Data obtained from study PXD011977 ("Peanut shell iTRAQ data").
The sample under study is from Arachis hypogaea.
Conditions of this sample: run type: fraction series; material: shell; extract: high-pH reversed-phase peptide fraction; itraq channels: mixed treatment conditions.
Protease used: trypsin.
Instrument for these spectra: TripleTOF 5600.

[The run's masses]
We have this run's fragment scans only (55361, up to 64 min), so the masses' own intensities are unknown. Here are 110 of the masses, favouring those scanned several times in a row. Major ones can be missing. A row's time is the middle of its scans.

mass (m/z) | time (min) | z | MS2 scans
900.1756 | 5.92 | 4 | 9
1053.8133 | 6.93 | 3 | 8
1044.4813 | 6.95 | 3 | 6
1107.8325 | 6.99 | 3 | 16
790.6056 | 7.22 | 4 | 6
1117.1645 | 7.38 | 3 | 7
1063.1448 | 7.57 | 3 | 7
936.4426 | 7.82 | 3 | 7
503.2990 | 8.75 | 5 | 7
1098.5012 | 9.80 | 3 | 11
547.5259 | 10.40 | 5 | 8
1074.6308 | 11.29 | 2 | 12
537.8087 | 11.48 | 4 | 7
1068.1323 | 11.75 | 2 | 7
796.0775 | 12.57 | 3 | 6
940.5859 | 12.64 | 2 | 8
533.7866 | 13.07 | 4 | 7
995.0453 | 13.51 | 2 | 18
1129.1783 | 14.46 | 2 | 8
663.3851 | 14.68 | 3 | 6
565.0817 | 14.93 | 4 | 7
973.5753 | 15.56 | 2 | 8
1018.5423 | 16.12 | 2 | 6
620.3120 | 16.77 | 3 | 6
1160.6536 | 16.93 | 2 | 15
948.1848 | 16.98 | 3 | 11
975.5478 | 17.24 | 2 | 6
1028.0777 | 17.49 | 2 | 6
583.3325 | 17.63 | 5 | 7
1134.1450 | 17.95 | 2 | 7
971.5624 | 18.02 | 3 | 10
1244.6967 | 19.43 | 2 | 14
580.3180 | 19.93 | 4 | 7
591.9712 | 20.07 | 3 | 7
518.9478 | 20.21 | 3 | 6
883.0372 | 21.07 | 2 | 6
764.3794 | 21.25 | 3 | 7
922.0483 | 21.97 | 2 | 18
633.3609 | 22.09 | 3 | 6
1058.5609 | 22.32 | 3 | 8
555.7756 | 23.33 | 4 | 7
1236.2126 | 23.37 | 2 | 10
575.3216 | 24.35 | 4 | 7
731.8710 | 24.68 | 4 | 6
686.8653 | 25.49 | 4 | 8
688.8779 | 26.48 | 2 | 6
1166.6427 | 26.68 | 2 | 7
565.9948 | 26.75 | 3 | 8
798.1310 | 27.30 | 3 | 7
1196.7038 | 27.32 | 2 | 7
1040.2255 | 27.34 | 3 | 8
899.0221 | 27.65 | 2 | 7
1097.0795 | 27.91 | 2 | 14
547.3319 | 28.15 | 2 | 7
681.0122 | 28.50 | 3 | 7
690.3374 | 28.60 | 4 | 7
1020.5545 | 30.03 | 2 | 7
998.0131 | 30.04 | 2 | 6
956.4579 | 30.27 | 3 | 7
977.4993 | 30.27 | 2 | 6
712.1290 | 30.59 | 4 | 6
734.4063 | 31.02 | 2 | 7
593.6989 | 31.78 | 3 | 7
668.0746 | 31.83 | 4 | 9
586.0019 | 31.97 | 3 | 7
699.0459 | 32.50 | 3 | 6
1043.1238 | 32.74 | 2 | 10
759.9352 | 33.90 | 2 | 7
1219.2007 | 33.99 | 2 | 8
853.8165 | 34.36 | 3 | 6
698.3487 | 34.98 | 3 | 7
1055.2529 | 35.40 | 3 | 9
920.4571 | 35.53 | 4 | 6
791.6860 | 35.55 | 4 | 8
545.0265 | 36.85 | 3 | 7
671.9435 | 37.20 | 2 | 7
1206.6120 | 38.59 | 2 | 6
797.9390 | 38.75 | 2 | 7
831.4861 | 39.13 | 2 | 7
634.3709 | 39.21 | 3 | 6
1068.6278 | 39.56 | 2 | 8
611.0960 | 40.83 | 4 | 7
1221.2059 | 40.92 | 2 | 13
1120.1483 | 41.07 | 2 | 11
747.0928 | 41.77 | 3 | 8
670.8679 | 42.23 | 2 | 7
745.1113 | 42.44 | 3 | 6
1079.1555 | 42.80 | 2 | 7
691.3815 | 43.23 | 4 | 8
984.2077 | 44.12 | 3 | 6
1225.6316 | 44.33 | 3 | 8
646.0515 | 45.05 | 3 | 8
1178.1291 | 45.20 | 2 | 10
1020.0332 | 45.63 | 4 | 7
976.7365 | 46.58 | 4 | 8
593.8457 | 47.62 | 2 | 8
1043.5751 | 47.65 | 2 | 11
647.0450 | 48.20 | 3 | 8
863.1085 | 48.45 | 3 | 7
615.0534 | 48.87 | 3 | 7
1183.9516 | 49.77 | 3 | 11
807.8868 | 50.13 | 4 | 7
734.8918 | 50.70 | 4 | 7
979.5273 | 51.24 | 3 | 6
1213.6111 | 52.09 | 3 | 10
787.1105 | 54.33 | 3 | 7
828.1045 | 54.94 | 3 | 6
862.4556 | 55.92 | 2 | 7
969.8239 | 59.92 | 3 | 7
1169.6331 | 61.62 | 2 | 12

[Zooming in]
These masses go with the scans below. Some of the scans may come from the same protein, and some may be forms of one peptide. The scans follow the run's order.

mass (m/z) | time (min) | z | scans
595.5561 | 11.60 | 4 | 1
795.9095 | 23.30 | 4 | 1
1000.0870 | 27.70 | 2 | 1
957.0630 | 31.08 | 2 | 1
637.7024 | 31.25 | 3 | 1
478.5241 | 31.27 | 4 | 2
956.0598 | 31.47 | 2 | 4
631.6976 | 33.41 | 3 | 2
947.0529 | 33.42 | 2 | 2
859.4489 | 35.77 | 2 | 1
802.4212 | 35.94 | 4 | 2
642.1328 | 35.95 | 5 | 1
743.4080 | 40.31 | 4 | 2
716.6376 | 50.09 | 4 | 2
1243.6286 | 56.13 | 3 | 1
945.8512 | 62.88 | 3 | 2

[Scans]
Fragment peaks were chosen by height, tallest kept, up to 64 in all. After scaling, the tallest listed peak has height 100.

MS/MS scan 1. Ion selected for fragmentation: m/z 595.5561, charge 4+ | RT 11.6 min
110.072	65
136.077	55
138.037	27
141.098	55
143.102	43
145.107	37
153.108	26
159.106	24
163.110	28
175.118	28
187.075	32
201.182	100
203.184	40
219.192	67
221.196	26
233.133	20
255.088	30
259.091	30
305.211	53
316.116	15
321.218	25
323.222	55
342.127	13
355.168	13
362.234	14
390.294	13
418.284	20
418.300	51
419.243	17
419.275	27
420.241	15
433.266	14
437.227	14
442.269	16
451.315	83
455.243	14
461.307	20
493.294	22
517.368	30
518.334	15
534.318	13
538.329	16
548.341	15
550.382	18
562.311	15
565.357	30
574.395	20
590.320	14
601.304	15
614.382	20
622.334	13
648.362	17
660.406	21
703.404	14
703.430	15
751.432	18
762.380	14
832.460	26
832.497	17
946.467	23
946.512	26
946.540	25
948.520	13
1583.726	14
Identified fragments: 451.315 y1 +K[+304.2054] | 565.357 y2 +N | 751.432 y4 +DA | 418.300 b1 +[+304.2054]-I | 517.368 b2 +V | 574.395 b3 +G | 703.430 b4 +E | 832.460 b5 +E | 946.512 b6 +N | 548.341 y2-NH3 | 305.211 cleaved tag
Plausible peptides:
- [+304.2054]-IVGEENPAGEGAAEDANK[+304.2054]: almost certain, 99%

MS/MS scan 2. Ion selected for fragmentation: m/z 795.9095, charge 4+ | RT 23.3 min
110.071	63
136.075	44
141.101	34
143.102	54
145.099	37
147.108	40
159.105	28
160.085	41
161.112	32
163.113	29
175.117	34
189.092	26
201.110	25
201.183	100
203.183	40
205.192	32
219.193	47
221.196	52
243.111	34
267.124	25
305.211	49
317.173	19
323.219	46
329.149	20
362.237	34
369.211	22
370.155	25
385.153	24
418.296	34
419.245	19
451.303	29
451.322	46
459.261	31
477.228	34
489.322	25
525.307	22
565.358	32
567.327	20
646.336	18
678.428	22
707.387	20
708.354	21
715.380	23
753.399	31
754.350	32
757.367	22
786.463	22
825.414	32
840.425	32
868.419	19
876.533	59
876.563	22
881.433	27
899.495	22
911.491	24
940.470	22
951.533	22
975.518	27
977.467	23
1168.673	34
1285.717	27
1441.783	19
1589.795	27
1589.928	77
Identified fragments: 451.322 y1 +K[+304.2054] | 565.358 y3 +GG | 876.533 y6 +PTL | 715.380 y11++ | 899.495 y15++ | 362.237 b1 +[+304.2054]-G | 525.307 b2 +Y | 881.433 b7 | 110.071 imm. H | 136.075 imm. Y | 305.211 cleaved tag
Plausible peptides:
- [+304.2054]-GYGGNAGSNTQAPSIADPGHFPTLGGK[+304.2054] isolated at M+1: less likely, 30%
- [+304.2054]-GYGGNAGSN[+0.9840]TQAPSIADPGHFPTLGGK[+304.2054]: less likely, 15%
- [+304.2054]-GYGGN[+0.9840]AGSNTQAPSIADPGHFPTLGGK[+304.2054]: less likely, 10%
- another sequence or form: about even, 45%
Either deamidation, or the instrument picked a heavier isotope.

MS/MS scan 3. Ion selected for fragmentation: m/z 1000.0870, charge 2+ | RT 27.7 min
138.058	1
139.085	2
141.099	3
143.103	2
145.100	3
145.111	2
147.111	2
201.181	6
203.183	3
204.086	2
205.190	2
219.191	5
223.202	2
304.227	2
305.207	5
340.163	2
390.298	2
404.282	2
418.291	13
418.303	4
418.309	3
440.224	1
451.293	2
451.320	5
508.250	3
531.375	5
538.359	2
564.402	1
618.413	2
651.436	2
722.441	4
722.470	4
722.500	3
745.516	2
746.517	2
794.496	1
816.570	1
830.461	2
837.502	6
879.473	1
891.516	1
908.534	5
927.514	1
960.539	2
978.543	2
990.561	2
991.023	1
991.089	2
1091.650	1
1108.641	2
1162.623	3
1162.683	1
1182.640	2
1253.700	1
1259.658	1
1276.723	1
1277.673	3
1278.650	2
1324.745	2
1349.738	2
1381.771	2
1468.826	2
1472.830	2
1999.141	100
Identified fragments: 451.320 y1 +K[+304.2054] | 538.359 y2 +S | 651.436 y3 +L | 722.470 y4 +A | 837.502 y5 +N[+0.9840] | 908.534 y6 +A | 1108.641 y8 +SL | 1324.745 y10 +SE | 1381.771 y11 +G | 418.291 b1 +[+304.2054]-L | 531.375 b2 +L | 618.413 b3 +S | 891.516 b6 +GSE | 978.543 b7 +S | 1162.683 b9 +LA | 1277.673 b10 +N[+0.9840] | 960.539 b7-H2O | 1259.658 b10-H2O | 390.298 a1 | 991.089 precursor-H2O++
Plausible peptides:
- [+304.2054]-LLSGSESLAN[+0.9840]ALSK[+304.2054]: almost certain, 99%

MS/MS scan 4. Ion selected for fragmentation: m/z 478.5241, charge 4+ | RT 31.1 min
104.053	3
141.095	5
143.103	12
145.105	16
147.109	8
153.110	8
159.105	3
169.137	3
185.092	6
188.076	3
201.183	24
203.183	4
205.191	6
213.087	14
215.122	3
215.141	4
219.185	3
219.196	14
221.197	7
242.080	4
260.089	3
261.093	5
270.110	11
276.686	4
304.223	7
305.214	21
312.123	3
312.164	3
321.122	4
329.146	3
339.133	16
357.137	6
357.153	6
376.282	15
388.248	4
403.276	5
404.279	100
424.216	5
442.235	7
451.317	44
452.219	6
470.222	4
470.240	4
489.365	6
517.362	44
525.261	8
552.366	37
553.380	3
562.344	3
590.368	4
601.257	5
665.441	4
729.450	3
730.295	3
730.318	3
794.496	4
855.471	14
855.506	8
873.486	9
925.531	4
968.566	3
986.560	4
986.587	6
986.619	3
Identified fragments: 451.317 y1 +K[+304.2054] | 552.366 y2 +T | 276.686 y2++ | 665.441 y3 +I | 794.496 y4 +E | 925.531 y5 +M | 404.279 b1 +[+304.2054]-V | 517.362 b2 +L | 729.450 b4 +PD | 873.486 b6 +GS | 986.587 b7 +L | 855.471 b6-H2O | 968.566 b7-H2O | 376.282 a1 | 489.365 a2 | 185.092 int PD-CO | 213.087 int PD | 260.089 int DGS | 270.110 int PDG | 357.137 int PDGS | 470.222 int PDGSL | 104.053 imm. M | 305.214 cleaved tag
Plausible peptides:
- [+304.2054]-VLPDGSLMEITK[+304.2054]: almost certain, 99%

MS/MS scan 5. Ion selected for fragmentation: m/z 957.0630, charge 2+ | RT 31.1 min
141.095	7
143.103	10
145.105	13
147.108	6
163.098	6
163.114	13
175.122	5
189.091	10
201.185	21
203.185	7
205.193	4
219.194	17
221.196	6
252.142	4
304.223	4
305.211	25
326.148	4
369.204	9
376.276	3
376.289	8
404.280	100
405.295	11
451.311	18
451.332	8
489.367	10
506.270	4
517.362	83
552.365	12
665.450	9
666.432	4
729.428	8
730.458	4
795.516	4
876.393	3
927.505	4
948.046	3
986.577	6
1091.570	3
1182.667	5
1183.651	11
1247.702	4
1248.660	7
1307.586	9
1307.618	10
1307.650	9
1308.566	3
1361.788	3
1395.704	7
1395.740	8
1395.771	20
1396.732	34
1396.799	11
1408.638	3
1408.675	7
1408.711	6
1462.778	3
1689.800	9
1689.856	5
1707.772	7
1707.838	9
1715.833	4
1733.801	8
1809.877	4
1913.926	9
Identified fragments: 451.311 y1 +K[+304.2054] | 552.365 y2 +T | 665.450 y3 +I | 1182.667 y8 | 404.280 b1 +[+304.2054]-V | 517.362 b2 +L | 986.577 b7 | 376.289 a1 | 489.367 a2 | 305.211 cleaved tag
Plausible peptides:
- [+304.2054]-VLPDGSLMEITK[+304.2054] isolated at M+2: almost certain, 99%

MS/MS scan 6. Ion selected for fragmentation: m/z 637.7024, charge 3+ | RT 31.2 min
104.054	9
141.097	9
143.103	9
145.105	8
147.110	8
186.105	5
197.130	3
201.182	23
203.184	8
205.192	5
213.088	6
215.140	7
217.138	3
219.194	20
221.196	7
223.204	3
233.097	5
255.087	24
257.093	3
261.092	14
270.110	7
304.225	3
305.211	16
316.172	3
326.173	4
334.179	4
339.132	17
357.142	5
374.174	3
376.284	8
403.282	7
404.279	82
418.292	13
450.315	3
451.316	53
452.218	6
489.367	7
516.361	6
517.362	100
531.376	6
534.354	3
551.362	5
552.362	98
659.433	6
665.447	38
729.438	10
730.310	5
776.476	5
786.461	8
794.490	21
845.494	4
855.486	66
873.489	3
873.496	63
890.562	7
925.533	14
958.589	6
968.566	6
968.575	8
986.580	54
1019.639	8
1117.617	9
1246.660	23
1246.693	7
The same neutral mass as scan 4, in a different charge state and at about the same time. The peaks in common include that scan's b4, b6, b7, y1, y2, y3, y4 and y5.
Identified fragments: 451.316 y1 +K[+304.2054] | 552.362 y2 +T | 665.447 y3 +I | 794.490 y4 +E | 925.533 y5 +M | 404.279 b1 +[+304.2054]-V | 517.362 b2 +L | 729.438 b4 +PD | 786.461 b5 +G | 873.496 b6 +S | 986.580 b7 +L | 1117.617 b8 +M | 1246.660 b9 +E | 534.354 y2-H2O | 776.476 y4-H2O | 855.486 b6-H2O | 968.575 b7-H2O | 376.284 a1 | 489.367 a2 | 845.494 a6 | 958.589 a7 | 197.130 int IT-H2O | 215.140 int IT | 374.174 int LME | 104.054 imm. M | 305.211 cleaved tag
Plausible peptides:
- [+304.2054]-VLPDGSLMEITK[+304.2054]: almost certain, 99%

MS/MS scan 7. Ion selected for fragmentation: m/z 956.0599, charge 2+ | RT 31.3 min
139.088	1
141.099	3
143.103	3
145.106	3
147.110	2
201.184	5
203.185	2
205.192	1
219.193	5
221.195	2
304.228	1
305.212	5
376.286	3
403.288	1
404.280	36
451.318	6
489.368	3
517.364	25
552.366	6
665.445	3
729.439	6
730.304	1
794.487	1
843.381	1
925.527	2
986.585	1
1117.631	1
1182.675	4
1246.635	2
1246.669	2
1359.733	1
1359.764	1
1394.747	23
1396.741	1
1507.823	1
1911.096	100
The same neutral mass as scan 6, in a different charge state and at about the same time. The peaks in common include scan 6's b7, b8, b9, y1, y2, y3, y4 and y5.
Identified fragments: 451.318 y1 +K[+304.2054] | 552.366 y2 +T | 665.445 y3 +I | 794.487 y4 +E | 925.527 y5 +M | 1182.675 y8 +GSL | 1394.747 y10 +PD | 1507.823 y11 +L | 404.280 b1 +[+304.2054]-V | 517.364 b2 +L | 729.439 b4 +PD | 986.585 b7 +GSL | 1117.631 b8 +M | 1246.669 b9 +E | 1359.764 b10 +I | 376.286 a1 | 489.368 a2 | 1911.096 precursor | 305.212 cleaved tag
Plausible peptides:
- [+304.2054]-VLPDGSLMEITK[+304.2054]: almost certain, 99%

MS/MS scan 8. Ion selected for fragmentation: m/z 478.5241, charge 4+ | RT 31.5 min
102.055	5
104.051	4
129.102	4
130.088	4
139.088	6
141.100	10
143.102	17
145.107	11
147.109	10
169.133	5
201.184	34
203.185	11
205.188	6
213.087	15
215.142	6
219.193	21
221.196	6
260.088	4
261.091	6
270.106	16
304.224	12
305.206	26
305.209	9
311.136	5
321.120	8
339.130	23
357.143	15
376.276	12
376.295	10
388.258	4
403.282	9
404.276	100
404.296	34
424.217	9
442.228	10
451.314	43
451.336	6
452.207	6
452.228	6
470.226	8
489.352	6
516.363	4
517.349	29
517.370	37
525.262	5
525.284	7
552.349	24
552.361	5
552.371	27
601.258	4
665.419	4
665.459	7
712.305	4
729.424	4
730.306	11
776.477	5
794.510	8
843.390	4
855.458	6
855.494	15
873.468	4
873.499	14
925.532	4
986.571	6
The same precursor as scan 4 and at about the same time. Shared peaks include scan 4's b1, b2, b6, b7, y1, y2 and y5.
Identified fragments: 451.314 y1 +K[+304.2054] | 552.361 y2 +T | 665.459 y3 +I | 925.532 y5 +ME | 404.276 b1 +[+304.2054]-V | 517.370 b2 +L | 873.499 b6 | 986.571 b7 +L | 776.477 y4-H2O | 855.494 b6-H2O | 260.088 int DGS | 270.106 int PDG | 470.226 int PDGSL | 601.258 int PDGSLM | 102.055 imm. E | 104.051 imm. M | 305.209 cleaved tag
Plausible peptides:
- [+304.2054]-VLPDGSLMEITK[+304.2054]: almost certain, 99%

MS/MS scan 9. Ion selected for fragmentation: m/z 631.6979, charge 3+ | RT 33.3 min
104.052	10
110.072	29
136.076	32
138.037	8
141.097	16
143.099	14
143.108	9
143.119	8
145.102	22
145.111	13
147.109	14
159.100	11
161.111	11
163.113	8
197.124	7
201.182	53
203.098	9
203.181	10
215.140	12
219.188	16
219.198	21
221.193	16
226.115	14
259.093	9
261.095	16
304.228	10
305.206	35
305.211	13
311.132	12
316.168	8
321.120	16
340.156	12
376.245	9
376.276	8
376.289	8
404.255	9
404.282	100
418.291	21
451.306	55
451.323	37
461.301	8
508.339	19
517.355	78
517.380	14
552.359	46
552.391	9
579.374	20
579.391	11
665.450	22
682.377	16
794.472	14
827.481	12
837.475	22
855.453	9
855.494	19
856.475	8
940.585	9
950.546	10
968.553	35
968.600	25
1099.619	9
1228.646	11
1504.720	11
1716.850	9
Compared with scan 4, this peptide measures about 18.00 Da lighter. Recurring here: scan 4's b1, b2, y1, y2 and y3. Shifted by that mass: that scan's b6 to 855.494.
Identified fragments: 451.323 y1 +K[+304.2054] | 552.359 y2 +T | 665.450 y3 +I | 404.282 b1 +[+304.2054]-V | 517.355 b2 +L | 855.494 b6 | 968.553 b7 +L | 1099.619 b8 +M | 1228.646 b9 +E | 837.475 b6-H2O | 950.546 b7-H2O | 376.289 a1 | 104.052 imm. M | 305.211 cleaved tag
Plausible peptides:
- [+304.2054]-VLPD[-18.0106]GSLMEITK[+304.2054]: more likely than not, 70%
- [+304.2054]-VLPDGS[-18.0106]LMEITK[+304.2054]: less likely, 20%
- another sequence or form: less likely, 10%
The fragments leave the site open.

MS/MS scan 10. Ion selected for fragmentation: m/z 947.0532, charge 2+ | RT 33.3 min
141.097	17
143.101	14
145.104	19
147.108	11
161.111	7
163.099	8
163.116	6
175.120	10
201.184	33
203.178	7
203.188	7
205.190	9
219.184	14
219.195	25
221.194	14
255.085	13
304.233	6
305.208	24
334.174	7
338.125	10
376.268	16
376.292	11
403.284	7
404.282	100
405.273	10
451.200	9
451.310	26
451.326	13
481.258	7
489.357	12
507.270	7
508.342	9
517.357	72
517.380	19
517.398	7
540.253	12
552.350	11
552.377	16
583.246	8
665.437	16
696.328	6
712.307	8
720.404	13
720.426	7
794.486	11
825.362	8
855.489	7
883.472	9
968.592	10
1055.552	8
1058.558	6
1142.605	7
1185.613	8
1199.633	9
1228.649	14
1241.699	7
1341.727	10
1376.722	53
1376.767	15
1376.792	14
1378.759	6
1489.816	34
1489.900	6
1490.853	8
Relative to scan 4, the neutral mass is about 17.98 Da lighter. Recurring here: that scan's b1, b2, y1, y3 and y4.
Identified fragments: 451.310 y1 +K[+304.2054] | 552.350 y2 +T | 665.437 y3 +I | 794.486 y4 +E | 1376.722 y10 | 1489.816 y11 +L | 404.282 b1 +[+304.2054]-V | 517.357 b2 +L | 855.489 b6 | 1228.649 b9 +LME | 1341.727 b10 +I | 376.292 a1 | 489.357 a2 | 583.246 int PD[-18.0106]GSLM | 305.208 cleaved tag
Plausible peptides:
- [+304.2054]-VLPD[-18.0106]GSLMEITK[+304.2054]: more likely than not, 65%
- [+304.2054]-VLPDGS[-18.0106]LMEITK[+304.2054]: less likely, 15%
- another sequence or form: less likely, 20%
The fragments leave the site open.

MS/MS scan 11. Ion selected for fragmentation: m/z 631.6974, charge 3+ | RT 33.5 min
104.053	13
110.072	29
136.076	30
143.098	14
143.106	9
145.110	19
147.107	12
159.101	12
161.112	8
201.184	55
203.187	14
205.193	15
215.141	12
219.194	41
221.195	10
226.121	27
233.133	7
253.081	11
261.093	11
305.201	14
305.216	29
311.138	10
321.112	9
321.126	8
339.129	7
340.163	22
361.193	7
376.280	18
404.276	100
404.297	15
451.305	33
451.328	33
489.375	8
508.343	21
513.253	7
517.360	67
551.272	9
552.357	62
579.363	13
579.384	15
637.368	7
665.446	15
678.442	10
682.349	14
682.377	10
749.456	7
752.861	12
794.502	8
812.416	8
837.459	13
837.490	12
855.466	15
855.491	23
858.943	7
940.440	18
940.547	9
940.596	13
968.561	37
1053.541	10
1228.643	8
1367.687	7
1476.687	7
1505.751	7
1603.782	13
Compared with scan 4, this peptide measures about 18.00 Da lighter. The peaks in common include scan 4's b1, b2, y2, y3 and y4. Shifted by that mass: that scan's b6 to 855.491.
Identified fragments: 552.357 y2 +TK[+304.2054] | 665.446 y3 +I | 794.502 y4 +E | 404.276 b1 +[+304.2054]-V | 517.360 b2 +L | 855.491 b6 | 968.561 b7 +L | 1228.643 b9 +ME | 837.459 b6-H2O | 376.280 a1 | 489.375 a2 | 339.129 int PD[-18.0106]GS | 104.053 imm. M
Plausible peptides:
- [+304.2054]-VLPD[-18.0106]GSLMEITK[+304.2054]: more likely than not, 70%
- [+304.2054]-VLPDGS[-18.0106]LMEITK[+304.2054]: less likely, 20%
- another sequence or form: less likely, 10%
The fragments leave the site open.

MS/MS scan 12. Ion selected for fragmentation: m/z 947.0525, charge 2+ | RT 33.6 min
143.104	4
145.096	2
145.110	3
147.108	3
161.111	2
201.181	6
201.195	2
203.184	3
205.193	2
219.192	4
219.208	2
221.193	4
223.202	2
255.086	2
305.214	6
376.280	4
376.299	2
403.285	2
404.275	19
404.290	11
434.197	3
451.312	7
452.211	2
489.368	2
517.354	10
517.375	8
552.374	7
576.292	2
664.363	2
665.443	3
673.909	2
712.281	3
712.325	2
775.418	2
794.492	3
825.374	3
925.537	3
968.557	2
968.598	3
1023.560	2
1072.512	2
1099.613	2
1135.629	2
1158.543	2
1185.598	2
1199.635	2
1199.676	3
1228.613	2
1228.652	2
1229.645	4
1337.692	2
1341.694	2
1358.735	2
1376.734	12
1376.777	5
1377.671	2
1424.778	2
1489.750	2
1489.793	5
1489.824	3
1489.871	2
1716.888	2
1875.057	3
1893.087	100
Relative to scan 4, this peptide measures about 17.98 Da lighter. Recurring here: that scan's b1, b2, y1, y2, y3, y4 and y5.
Identified fragments: 451.312 y1 +K[+304.2054] | 552.374 y2 +T | 665.443 y3 +I | 794.492 y4 +E | 925.537 y5 +M | 1376.734 y10 | 1489.824 y11 +L | 404.275 b1 +[+304.2054]-V | 517.375 b2 +L | 968.557 b7 | 1099.613 b8 +M | 1228.652 b9 +E | 1358.735 y10-H2O | 1424.778 b11-H2O | 376.280 a1 | 489.368 a2 | 1893.087 precursor | 452.211 int PD[-18.0106]GSL | 305.214 cleaved tag
Plausible peptides:
- [+304.2054]-VLPD[-18.0106]GSLMEITK[+304.2054]: more likely than not, 65%
- [+304.2054]-VLPDGS[-18.0106]LMEITK[+304.2054]: less likely, 15%
- another sequence or form: less likely, 20%
The fragments leave the site open.

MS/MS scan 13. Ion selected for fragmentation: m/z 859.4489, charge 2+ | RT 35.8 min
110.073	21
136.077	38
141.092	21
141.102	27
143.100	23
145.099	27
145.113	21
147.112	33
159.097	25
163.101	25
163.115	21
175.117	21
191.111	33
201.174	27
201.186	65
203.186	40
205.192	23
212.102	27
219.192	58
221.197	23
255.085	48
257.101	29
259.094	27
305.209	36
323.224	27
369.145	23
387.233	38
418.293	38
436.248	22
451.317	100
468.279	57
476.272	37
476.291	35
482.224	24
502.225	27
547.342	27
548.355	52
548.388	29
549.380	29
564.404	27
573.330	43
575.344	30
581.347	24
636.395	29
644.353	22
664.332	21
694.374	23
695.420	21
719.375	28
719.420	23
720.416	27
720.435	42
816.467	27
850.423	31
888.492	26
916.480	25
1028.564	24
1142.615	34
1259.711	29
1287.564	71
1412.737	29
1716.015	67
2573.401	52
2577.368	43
Identified fragments: none made
Plausible peptides: no reliable match

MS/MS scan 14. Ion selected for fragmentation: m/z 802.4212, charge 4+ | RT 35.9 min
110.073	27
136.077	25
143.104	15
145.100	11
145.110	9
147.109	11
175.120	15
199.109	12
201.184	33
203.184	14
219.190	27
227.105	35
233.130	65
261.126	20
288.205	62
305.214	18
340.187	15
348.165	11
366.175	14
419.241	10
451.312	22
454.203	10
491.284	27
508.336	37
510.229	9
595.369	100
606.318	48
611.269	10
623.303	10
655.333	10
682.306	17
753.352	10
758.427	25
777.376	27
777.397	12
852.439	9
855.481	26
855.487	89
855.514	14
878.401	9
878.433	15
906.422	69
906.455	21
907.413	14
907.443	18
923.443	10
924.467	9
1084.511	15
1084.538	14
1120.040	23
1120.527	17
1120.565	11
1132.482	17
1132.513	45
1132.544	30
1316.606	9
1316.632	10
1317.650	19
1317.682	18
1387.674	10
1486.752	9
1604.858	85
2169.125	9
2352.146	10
Identified fragments: 451.312 y1 +K[+304.2054] | 508.336 y2 +G | 595.369 y3 +S | 758.427 y4 +Y | 855.487 y5 +P | 491.284 b1 +[+304.2054]-W | 606.318 b2 +D | 777.376 b4 +GN | 906.422 b5 +E | 1132.513 b7 +PE | 1316.632 b9 +LA | 1387.674 b10 +A | 1486.752 b11 +V | 1084.538 b18++ | 1120.040 b19++ +A | 2352.146 b20 +I | 419.241 y5-H2O++ | 852.439 y14-NH3++ | 366.175 int HID | 110.073 imm. H | 136.077 imm. Y
Plausible peptides:
- [+304.2054]-WDGNEPELAAVATGSHIDAIPYSGK[+304.2054]: almost certain, 99%

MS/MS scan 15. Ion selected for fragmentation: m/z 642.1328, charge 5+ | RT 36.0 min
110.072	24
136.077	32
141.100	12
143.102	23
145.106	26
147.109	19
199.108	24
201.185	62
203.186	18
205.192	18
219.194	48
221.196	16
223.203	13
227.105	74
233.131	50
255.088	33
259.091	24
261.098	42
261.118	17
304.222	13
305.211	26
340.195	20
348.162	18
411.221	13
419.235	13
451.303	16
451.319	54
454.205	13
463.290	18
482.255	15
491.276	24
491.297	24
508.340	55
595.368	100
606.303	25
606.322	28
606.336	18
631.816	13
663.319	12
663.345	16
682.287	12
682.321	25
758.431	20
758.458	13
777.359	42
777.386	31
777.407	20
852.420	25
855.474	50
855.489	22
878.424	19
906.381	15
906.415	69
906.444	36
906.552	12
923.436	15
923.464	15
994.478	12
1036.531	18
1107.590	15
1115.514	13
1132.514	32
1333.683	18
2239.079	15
The same neutral mass as scan 14, in a different charge state and at about the same time. Shared peaks include that scan's b4, b5, b7, y1, y2, y3, y4 and y5.
Identified fragments: 451.319 y1 +K[+304.2054] | 508.340 y2 +G | 595.368 y3 +S | 758.431 y4 +Y | 855.489 y5 +P | 491.297 b1 +[+304.2054]-W | 606.322 b2 +D | 663.345 b3 +G | 777.386 b4 +N | 906.415 b5 +E | 1132.514 b7 +PE | 2239.079 b19 | 419.235 y5-H2O++ | 1115.514 b7-NH3 | 463.290 a1 | 411.221 int PELA | 110.072 imm. H | 136.077 imm. Y | 305.211 cleaved tag
Plausible peptides:
- [+304.2054]-WDGNEPELAAVATGSHIDAIPYSGK[+304.2054]: almost certain, 99%

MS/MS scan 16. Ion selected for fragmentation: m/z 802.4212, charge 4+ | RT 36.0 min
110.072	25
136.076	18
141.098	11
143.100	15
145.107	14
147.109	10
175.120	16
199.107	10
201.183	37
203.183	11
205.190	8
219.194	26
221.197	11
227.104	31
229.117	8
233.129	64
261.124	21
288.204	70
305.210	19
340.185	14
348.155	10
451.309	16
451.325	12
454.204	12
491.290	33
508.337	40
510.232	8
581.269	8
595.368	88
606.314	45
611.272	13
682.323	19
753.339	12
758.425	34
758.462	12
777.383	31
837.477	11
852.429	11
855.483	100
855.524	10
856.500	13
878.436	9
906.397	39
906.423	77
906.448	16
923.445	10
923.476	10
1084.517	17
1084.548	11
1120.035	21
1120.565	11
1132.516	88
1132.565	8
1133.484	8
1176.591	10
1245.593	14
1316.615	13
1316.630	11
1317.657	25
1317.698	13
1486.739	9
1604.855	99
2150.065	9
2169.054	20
The same precursor as scan 14 and at about the same time. Recurring here: scan 14's b9, b11, b18++, b19++, y2, y3, y4 and y5.
Identified fragments: 451.325 y1 +K[+304.2054] | 508.337 y2 +G | 595.368 y3 +S | 758.425 y4 +Y | 855.483 y5 +P | 491.290 b1 +[+304.2054]-W | 606.314 b2 +D | 777.383 b4 +GN | 906.423 b5 +E | 1132.516 b7 +PE | 1245.593 b8 +L | 1316.630 b9 +A | 1486.739 b11 +AV | 1084.517 b18++ | 1120.035 b19++ +A | 1176.591 b20++ +I | 837.477 y5-H2O | 852.429 y14-NH3++ | 2150.065 b18-H2O | 229.117 int ID | 233.129 int PY-CO | 261.124 int PY | 340.185 int PEL | 348.155 int PYS | 110.072 imm. H | 136.076 imm. Y | 305.210 cleaved tag
Plausible peptides:
- [+304.2054]-WDGNEPELAAVATGSHIDAIPYSGK[+304.2054]: almost certain, 99%

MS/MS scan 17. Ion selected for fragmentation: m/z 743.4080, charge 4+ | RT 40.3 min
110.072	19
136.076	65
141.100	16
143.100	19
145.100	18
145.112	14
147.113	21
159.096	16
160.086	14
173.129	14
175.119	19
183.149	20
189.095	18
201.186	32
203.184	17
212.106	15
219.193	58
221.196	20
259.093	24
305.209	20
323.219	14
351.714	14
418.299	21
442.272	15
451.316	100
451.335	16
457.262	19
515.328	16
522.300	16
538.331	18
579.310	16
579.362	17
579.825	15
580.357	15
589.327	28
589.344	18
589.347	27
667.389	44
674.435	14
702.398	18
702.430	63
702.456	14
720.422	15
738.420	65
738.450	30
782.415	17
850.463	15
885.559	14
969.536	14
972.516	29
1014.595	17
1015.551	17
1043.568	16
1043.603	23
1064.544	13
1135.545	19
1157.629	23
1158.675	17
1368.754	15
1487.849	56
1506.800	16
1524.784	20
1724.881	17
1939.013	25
Identified fragments: 451.316 y1 +K[+304.2054] | 580.357 y2 +E | 667.389 y3 +S | 738.420 y4 +A | 1014.595 y6 +YI | 442.272 b1 +[+304.2054]-H | 589.344 b2 +F | 702.430 b3 +L | 351.714 b3++ | 1043.603 b6 +PIM | 522.300 b6++ | 1157.629 b7 +N | 1368.754 b10 +PGG | 720.422 y4-H2O | 850.463 y14-NH3++ | 1524.784 b12-H2O | 1724.881 b14-H2O | 1939.013 b16-H2O | 674.435 a3 | 110.072 imm. H | 136.076 imm. Y | 305.209 cleaved tag
Plausible peptides:
- [+304.2054]-HFLPIMNPGGSSISLTYIASEK[+304.2054]: almost certain, 99%

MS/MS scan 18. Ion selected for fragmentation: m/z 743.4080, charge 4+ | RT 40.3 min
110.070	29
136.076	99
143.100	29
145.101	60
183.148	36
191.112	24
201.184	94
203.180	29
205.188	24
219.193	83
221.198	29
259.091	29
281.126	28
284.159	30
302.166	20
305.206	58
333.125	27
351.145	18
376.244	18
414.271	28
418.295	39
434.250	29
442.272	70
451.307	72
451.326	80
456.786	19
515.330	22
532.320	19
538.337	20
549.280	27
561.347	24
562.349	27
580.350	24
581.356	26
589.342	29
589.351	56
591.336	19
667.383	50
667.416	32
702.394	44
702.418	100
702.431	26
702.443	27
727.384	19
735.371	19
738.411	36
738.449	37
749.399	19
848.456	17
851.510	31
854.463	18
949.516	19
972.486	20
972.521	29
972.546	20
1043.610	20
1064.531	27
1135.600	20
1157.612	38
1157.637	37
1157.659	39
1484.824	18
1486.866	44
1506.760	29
Same precursor as scan 17 and at about the same time. The peaks in common include scan 17's b1, b2, b3, b6, b7, y1, y2 and y3.
Identified fragments: 451.326 y1 +K[+304.2054] | 580.350 y2 +E | 667.383 y3 +S | 851.510 y5 +IA | 442.272 b1 +[+304.2054]-H | 589.342 b2 +F | 702.418 b3 +L | 456.786 b5++ +PI | 1043.610 b6 +M | 1157.637 b7 +N | 562.349 y2-H2O | 414.271 a1 | 561.347 a2 | 110.070 imm. H | 136.076 imm. Y
Plausible peptides:
- [+304.2054]-HFLPIMNPGGSSISLTYIASEK[+304.2054]: highly likely, 90%

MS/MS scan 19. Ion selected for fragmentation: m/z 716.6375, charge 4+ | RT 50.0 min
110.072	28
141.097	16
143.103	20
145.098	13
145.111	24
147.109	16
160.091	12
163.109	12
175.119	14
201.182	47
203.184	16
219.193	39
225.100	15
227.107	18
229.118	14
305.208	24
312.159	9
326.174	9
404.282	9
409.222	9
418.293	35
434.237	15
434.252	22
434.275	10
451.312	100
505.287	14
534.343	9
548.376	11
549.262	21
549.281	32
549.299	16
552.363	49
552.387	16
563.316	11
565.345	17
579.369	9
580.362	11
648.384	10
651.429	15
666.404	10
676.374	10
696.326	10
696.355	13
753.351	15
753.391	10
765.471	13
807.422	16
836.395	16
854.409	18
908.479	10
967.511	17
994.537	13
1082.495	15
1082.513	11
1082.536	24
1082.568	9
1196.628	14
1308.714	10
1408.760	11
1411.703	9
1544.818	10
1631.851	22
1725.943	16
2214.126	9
Identified fragments: 451.312 y1 +K[+304.2054] | 552.363 y2 +T | 651.429 y3 +V | 434.252 b1 +[+304.2054]-E | 549.281 b2 +D | 696.355 b3 +F | 854.409 b5 +GT | 967.511 b6 +I | 1082.536 b7 +D | 1308.714 b9 +IL | 1544.818 b11 +VH | 1631.851 b12 +S | 908.479 b14++ +LA | 534.343 y2-H2O | 836.395 b5-H2O | 807.422 b12-H2O++ | 110.072 imm. H
Plausible peptides:
- [+304.2054]-EDFGTIDILVHSLANGPEVTK[+304.2054]: almost certain, 99%

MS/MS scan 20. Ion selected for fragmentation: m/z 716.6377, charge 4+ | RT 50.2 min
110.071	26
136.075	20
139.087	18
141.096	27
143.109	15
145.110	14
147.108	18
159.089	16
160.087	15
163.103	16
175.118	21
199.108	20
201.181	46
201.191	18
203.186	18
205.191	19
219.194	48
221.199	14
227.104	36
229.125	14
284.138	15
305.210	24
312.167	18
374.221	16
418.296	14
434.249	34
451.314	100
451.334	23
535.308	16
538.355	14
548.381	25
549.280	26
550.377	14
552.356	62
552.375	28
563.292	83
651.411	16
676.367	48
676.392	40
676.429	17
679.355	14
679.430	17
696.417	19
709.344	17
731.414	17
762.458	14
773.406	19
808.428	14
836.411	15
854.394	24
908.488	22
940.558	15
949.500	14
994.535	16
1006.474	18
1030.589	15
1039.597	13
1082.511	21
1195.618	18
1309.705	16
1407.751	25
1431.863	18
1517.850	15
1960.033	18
Same precursor as scan 19 and at about the same time. The peaks in common include scan 19's b1, b2, b14++, y1 and y2.
Identified fragments: 451.314 y1 +K[+304.2054] | 552.375 y2 +T | 434.249 b1 +[+304.2054]-E | 549.280 b2 +D | 1082.511 b7 | 1195.618 b8 +I | 1407.751 b10 +LV | 908.488 b14++ | 762.458 y4-H2O | 1030.589 y7-H2O | 836.411 b5-H2O | 949.500 b6-H2O | 110.071 imm. H | 305.210 cleaved tag
Plausible peptides:
- [+304.2054]-EDFGTIDILVHSLANGPEVTK[+304.2054]: highly likely, 90%

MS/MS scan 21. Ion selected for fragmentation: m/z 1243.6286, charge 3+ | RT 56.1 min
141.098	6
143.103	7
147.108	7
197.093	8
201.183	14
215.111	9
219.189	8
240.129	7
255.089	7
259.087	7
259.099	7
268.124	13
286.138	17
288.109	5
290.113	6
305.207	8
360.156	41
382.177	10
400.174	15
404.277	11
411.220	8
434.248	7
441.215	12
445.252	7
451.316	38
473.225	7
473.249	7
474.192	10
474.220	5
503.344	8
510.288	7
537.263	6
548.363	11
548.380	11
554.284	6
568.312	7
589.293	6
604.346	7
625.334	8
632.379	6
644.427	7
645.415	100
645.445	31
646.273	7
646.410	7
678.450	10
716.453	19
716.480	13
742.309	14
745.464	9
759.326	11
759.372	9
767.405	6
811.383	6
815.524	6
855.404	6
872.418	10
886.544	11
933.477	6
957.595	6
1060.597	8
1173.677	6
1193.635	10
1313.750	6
Identified fragments: 451.316 y1 +K[+304.2054] | 548.363 y2 +P | 645.415 y3 +P | 716.453 y4 +A | 815.524 y5 +V | 886.544 y6 +A | 957.595 y7 +A | 286.138 b3 +[+42.0106]-ATA | 400.174 b4 +N | 759.326 b7 +PFD | 872.418 b8 +L | 197.093 b2-H2O | 268.124 b3-H2O | 382.177 b4-H2O | 742.309 b7-NH3 | 290.113 int AM[+15.9949]A | 360.156 int PFD | 474.192 int NPFD
Plausible peptides:
- [+42.0106]-ATANPFDLLGDDAEDPSQQLAAAEAM[+15.9949]AAAVAPPK[+304.2054]: highly likely, 90%

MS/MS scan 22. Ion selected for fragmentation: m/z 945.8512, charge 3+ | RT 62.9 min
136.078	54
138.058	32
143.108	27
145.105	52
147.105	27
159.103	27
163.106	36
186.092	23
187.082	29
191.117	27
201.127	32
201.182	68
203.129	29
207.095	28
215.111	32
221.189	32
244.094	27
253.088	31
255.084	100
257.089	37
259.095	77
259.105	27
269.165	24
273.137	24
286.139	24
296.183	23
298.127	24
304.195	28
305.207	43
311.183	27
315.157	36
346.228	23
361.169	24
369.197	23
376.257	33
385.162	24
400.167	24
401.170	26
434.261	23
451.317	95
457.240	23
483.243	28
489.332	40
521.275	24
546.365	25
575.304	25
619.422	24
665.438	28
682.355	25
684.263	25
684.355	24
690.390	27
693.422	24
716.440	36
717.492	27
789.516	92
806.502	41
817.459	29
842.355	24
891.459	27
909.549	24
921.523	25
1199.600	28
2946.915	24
Identified fragments: 451.317 y1 +K[+304.2054] | 789.516 y4 +PLQ | 376.257 b1 +[+304.2054]-A | 489.332 b2 +I | 546.365 b3 +G | 693.422 b4 +F | 806.502 b5 +I | 921.523 b6 +D | 1199.600 b8 +M[+15.9949]M | 136.078 imm. Y
Plausible peptides:
- [+304.2054]-AIGFIDM[+15.9949]MIDYSIANAPLQK[+304.2054]: about even, 55%
- [+304.2054]-AIGFIDMM[+15.9949]IDYSIANAPLQK[+304.2054]: less likely, 35%
The fragments leave the site open.

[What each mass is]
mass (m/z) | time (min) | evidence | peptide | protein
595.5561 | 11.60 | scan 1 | [+304.2054]-IVGEENPAGEGAAEDANK[+304.2054] | Hyaluronan/mRNA-binding protein domain-containing protein (A0A444XDN9)
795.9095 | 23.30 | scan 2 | [+304.2054]-GYGGNAGSNTQAPSIADPGHFPTLGGK[+304.2054] isolated at M+1 (only a guess) | Hyaluronan/mRNA-binding protein domain-containing protein (A0A444XDN9), if the peptide is right
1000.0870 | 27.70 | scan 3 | [+304.2054]-LLSGSESLAN[+0.9840]ALSK[+304.2054] | Ureidoglycolate hydrolase (A0A444XQR9)
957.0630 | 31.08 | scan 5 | [+304.2054]-VLPDGSLMEITK[+304.2054] isolated at M+2 | ENR1-2
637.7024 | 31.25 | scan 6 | [+304.2054]-VLPDGSLMEITK[+304.2054] | ENR1-2
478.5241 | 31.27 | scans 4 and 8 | [+304.2054]-VLPDGSLMEITK[+304.2054] | ENR1-2
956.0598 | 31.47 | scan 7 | [+304.2054]-VLPDGSLMEITK[+304.2054] | ENR1-2
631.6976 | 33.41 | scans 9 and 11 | [+304.2054]-VLPD[-18.0106]GSLMEITK[+304.2054] (site uncertain) | ENR1-2
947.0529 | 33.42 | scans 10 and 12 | [+304.2054]-VLPD[-18.0106]GSLMEITK[+304.2054] (site uncertain) | ENR1-2
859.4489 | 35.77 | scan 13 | unknown | -
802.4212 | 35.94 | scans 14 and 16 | [+304.2054]-WDGNEPELAAVATGSHIDAIPYSGK[+304.2054] | Ureidoglycolate hydrolase (A0A444XQR9)
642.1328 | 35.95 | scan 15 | [+304.2054]-WDGNEPELAAVATGSHIDAIPYSGK[+304.2054] | Ureidoglycolate hydrolase (A0A444XQR9)
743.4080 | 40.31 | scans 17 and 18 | [+304.2054]-HFLPIMNPGGSSISLTYIASEK[+304.2054] | ENR1-2
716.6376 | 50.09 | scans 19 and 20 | [+304.2054]-EDFGTIDILVHSLANGPEVTK[+304.2054] | ENR1-2
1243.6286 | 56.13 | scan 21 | [+42.0106]-ATANPFDLLGDDAEDPSQQLAAAEAM[+15.9949]AAAVAPPK[+304.2054] | Hyaluronan/mRNA-binding protein domain-containing protein (A0A444XDN9)
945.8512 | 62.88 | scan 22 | [+304.2054]-AIGFIDM[+15.9949]MIDYSIANAPLQK[+304.2054] (site uncertain) | ENR1-2

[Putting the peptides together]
- Scans 1 and 21: 2 peptides of Hyaluronan/mRNA-binding protein domain-containing protein (Ahy_B09g095376, A0A444XDN9). These scans cover residues 2-35 and 205-222 of its 365 residues. Scan 2 may belong here too.
- Scans 3, 14, 15 and 16: 2 peptides of Ureidoglycolate hydrolase (Ahy_B09g097930, A0A444XQR9). These scans cover residues 151-175 and 225-238 of its 502 residues.
- Scans 4, 5, 6, 7, 8, 9, 10, 11, 12, 17, 18, 19, 20 and 22: 4 peptides of Enoyl-[acyl-carrier-protein] reductase [NADH], chloroplastic (ENR1-2, D8KXZ7). These scans cover residues 145-156, 197-217, 244-265 and 315-334 of its 389 residues.